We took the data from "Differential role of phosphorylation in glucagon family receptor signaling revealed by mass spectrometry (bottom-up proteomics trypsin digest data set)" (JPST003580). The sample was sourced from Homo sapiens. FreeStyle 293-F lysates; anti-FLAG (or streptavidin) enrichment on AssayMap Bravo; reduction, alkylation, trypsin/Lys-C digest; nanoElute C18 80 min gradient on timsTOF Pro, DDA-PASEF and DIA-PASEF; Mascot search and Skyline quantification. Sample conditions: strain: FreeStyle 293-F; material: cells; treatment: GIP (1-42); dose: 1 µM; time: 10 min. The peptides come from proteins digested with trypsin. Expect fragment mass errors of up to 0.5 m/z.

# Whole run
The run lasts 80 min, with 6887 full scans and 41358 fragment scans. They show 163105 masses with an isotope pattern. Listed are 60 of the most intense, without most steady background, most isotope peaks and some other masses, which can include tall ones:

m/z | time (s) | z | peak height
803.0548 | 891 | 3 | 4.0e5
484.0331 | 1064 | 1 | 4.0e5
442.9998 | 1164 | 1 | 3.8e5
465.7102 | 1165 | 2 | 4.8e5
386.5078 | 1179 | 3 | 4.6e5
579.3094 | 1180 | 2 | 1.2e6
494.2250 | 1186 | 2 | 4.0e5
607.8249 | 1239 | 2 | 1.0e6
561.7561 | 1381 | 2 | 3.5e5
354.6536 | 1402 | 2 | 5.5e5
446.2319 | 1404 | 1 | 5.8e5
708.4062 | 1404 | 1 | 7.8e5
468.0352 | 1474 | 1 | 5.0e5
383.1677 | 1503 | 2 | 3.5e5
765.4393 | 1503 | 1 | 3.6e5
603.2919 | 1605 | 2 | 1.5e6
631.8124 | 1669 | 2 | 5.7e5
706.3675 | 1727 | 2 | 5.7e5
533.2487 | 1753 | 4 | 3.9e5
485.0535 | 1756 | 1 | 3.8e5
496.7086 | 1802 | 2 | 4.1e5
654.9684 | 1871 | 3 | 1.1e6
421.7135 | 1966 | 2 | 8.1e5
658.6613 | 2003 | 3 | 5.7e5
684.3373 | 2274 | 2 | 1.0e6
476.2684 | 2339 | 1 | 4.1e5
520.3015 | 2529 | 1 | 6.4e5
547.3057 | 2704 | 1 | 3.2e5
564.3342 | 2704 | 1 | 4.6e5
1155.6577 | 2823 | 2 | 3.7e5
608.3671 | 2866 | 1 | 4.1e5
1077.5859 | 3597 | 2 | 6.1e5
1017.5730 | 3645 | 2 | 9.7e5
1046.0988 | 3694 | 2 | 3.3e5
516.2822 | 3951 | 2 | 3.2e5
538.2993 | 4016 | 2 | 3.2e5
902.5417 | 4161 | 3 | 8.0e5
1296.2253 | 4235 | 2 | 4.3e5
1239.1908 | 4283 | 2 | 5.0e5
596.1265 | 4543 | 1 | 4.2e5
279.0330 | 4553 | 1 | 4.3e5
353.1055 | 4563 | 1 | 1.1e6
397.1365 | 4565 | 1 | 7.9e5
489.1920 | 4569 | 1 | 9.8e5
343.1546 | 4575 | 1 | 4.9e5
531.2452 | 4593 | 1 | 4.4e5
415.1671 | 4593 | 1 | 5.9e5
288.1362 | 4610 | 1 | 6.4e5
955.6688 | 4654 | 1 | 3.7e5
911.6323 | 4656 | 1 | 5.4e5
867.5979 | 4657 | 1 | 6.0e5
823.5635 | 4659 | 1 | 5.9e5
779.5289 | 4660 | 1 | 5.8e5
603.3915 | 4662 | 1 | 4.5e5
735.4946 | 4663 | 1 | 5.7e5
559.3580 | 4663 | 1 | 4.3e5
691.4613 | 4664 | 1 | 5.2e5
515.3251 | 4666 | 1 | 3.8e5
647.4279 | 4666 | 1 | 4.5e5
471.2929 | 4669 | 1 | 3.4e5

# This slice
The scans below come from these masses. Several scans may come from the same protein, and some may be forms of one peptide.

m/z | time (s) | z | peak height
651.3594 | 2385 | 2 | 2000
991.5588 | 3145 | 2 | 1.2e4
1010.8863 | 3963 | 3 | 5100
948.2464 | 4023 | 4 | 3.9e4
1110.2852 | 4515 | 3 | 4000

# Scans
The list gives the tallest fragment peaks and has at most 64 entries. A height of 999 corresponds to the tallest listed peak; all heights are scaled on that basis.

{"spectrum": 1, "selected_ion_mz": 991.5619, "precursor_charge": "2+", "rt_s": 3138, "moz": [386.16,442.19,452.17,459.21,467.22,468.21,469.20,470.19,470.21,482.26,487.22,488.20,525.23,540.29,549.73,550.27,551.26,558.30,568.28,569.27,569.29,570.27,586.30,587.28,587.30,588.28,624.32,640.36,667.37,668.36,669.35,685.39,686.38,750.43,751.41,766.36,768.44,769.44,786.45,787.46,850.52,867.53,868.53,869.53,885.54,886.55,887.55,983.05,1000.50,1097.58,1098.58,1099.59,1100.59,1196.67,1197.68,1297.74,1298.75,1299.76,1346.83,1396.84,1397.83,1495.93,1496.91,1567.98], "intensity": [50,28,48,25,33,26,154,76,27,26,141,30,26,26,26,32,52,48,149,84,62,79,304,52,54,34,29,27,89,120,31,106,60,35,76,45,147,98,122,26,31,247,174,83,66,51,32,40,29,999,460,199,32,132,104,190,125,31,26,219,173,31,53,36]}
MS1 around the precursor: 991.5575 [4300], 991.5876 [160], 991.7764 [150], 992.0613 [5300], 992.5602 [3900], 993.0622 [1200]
Annotation: 685.39 = y6, 786.45 = y7, 885.54 = y8, 1000.50 = b9, 1097.58 = b10, 1196.67 = b11, 1297.74 = b12, 667.37 = y6-H2O, 668.36 = y6-NH3, 768.44 = y7-H2O, 867.53 = y8-H2O, 568.28 = b5-H2O, 558.30 = a5, 586.30 = b5 or y5, 1396.84 = y13 or b13, 669.35 = y6-NH3 M+1, 686.38 = y6 M+1, 787.46 = y7 M+1, 868.53 = y8-H2O M+1, 1098.58 = b10 M+1, 1197.68 = b11 M+1, 1298.75 = b12 M+1
First choice: QC[Carbamidomethyl]VTPSEVVPVTVLAVQR
P(correct): 0.80
Other possibilities: something else [0.20]
From: RPA-related protein RADX (RADX, Q6NSI4), if the peptide is right

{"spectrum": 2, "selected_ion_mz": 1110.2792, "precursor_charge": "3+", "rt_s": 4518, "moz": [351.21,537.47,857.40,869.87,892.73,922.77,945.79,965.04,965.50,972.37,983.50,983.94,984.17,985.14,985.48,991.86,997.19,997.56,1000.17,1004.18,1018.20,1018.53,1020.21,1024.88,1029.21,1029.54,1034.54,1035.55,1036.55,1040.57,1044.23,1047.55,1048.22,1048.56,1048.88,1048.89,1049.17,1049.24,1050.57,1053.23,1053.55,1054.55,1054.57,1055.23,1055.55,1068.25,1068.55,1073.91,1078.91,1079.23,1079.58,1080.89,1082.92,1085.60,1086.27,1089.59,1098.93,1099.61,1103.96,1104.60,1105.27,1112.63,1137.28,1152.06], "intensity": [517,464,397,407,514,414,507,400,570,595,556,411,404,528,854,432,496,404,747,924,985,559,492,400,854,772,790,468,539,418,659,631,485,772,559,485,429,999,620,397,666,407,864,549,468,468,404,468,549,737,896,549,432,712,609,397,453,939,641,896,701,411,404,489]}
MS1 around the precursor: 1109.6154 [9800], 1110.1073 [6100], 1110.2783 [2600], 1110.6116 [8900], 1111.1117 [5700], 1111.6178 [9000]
Annotation: none made
First choice: unassigned

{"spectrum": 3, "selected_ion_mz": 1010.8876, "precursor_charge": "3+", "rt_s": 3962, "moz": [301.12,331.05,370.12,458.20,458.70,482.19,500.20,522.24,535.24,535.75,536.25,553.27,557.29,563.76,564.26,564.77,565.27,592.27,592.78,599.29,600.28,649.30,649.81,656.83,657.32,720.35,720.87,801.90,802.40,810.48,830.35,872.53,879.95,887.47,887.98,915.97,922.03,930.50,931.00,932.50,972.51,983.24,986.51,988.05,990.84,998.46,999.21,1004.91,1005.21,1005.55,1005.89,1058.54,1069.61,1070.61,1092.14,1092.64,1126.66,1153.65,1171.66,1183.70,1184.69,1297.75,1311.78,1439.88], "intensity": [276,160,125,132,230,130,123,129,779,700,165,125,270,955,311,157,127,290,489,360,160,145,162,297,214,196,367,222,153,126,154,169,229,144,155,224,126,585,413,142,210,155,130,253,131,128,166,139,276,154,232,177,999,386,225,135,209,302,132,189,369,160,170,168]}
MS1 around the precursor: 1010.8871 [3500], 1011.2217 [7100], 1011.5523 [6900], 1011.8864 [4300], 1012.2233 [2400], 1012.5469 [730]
Annotation: none made
First choice: unidentified

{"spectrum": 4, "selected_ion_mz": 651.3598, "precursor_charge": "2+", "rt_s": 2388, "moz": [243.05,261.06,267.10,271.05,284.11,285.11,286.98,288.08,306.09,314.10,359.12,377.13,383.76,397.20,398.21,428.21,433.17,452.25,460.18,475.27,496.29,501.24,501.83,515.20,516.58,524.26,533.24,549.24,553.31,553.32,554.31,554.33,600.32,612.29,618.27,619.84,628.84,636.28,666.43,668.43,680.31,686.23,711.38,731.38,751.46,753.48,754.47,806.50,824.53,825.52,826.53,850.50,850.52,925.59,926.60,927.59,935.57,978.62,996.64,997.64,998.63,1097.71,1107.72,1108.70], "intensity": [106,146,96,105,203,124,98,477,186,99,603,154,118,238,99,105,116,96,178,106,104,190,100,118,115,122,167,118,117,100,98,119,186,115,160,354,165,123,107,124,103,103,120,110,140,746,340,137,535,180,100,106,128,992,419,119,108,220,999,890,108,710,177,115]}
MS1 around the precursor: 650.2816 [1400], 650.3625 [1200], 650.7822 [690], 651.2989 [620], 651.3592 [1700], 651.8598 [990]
Annotation: 284.11 = y2, 397.20 = y3, 496.29 = y4, 553.31 = y5, 666.43 = y6, 753.48 = y7, 824.53 = y8, 925.59 = y9, 996.64 = y10, 1097.71 = y11, 306.09 = b2, 377.13 = b3, 549.24 = b5, 636.28 = b6, 806.50 = b8, 978.62 = y10-H2O, 288.08 = b2-H2O, 359.12 = b3-H2O, 460.18 = b4-H2O, 618.27 = b6-H2O, 731.38 = b7-H2O, 754.47 = y7 M+1, 825.52 = y8 M+1, 926.60 = y9 M+1
First choice: [Carbamidomethyl]-FTATASLGVIHK
P(correct): 0.80
Other possibilities: something else [0.20]
From: 26S proteasome non-ATPase regulatory subunit 1 (PSMD1, Q99460), if the peptide is right

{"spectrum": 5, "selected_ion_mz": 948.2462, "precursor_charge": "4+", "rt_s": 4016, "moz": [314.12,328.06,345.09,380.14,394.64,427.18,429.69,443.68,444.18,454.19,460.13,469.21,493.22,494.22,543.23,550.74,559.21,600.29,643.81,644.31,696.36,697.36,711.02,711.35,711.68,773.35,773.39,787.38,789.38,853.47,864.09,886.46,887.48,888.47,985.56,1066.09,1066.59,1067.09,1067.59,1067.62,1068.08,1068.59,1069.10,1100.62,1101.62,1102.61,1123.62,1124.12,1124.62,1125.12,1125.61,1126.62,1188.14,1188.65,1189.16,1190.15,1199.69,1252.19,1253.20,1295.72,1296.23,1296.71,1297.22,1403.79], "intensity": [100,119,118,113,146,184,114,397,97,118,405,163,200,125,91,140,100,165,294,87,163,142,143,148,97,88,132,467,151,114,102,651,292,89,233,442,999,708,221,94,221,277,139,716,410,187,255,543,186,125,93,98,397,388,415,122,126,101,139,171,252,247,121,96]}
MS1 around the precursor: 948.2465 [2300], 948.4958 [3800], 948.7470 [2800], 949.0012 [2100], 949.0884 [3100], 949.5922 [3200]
Annotation: 345.09 = y3, 1067.09 = y19++, 864.09 = y23+++, 380.14 = b7++, 985.56 = b9, 493.22 = b9++, 1100.62 = b10, 1066.09 = b19++, 711.35 = b19+++, 1123.62 = b20++, 787.38 = b21+++, 696.36 = y6-H2O, 543.23 = b5-H2O, 1296.71 = b12-H2O, 1101.62 = b10 M+1
First choice: EFVGKPTILDTINKTELAC[Carbamidomethyl]N[Deamidated]NTVIGSQMQLQLGR
P(correct): 0.20
Other possibilities: EFVGKPTILDTINKTELAC[Carbamidomethyl]NNTVIGSQMQLQLGR via the M+1 peak [0.20]; EFVGKPTILDTINKTELAC[Carbamidomethyl]NN[Deamidated]TVIGSQMQLQLGR [0.10]; EFVGKPTILDTIN[Deamidated]KTELAC[Carbamidomethyl]NNTVIGSQMQLQLGR [0.05]; something else [0.45]
From: Histone-lysine N-methyltransferase SETD5 (SETD5, Q9C0A6), if the peptide is right

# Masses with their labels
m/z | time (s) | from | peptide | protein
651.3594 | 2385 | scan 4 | [Carbamidomethyl]-FTATASLGVIHK (uncertain) | PSMD1, if the peptide is right
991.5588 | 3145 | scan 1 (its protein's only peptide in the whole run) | QC[Carbamidomethyl]VTPSEVVPVTVLAVQR (uncertain) | RADX, if the peptide is right (rests on one peptide)
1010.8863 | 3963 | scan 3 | unassigned | -
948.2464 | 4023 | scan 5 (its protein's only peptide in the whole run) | EFVGKPTILDTINKTELAC[Carbamidomethyl]N[Deamidated]NTVIGSQMQLQLGR (only a guess) | SETD5, if the peptide is right (rests on one peptide)
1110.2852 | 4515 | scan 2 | unassigned | -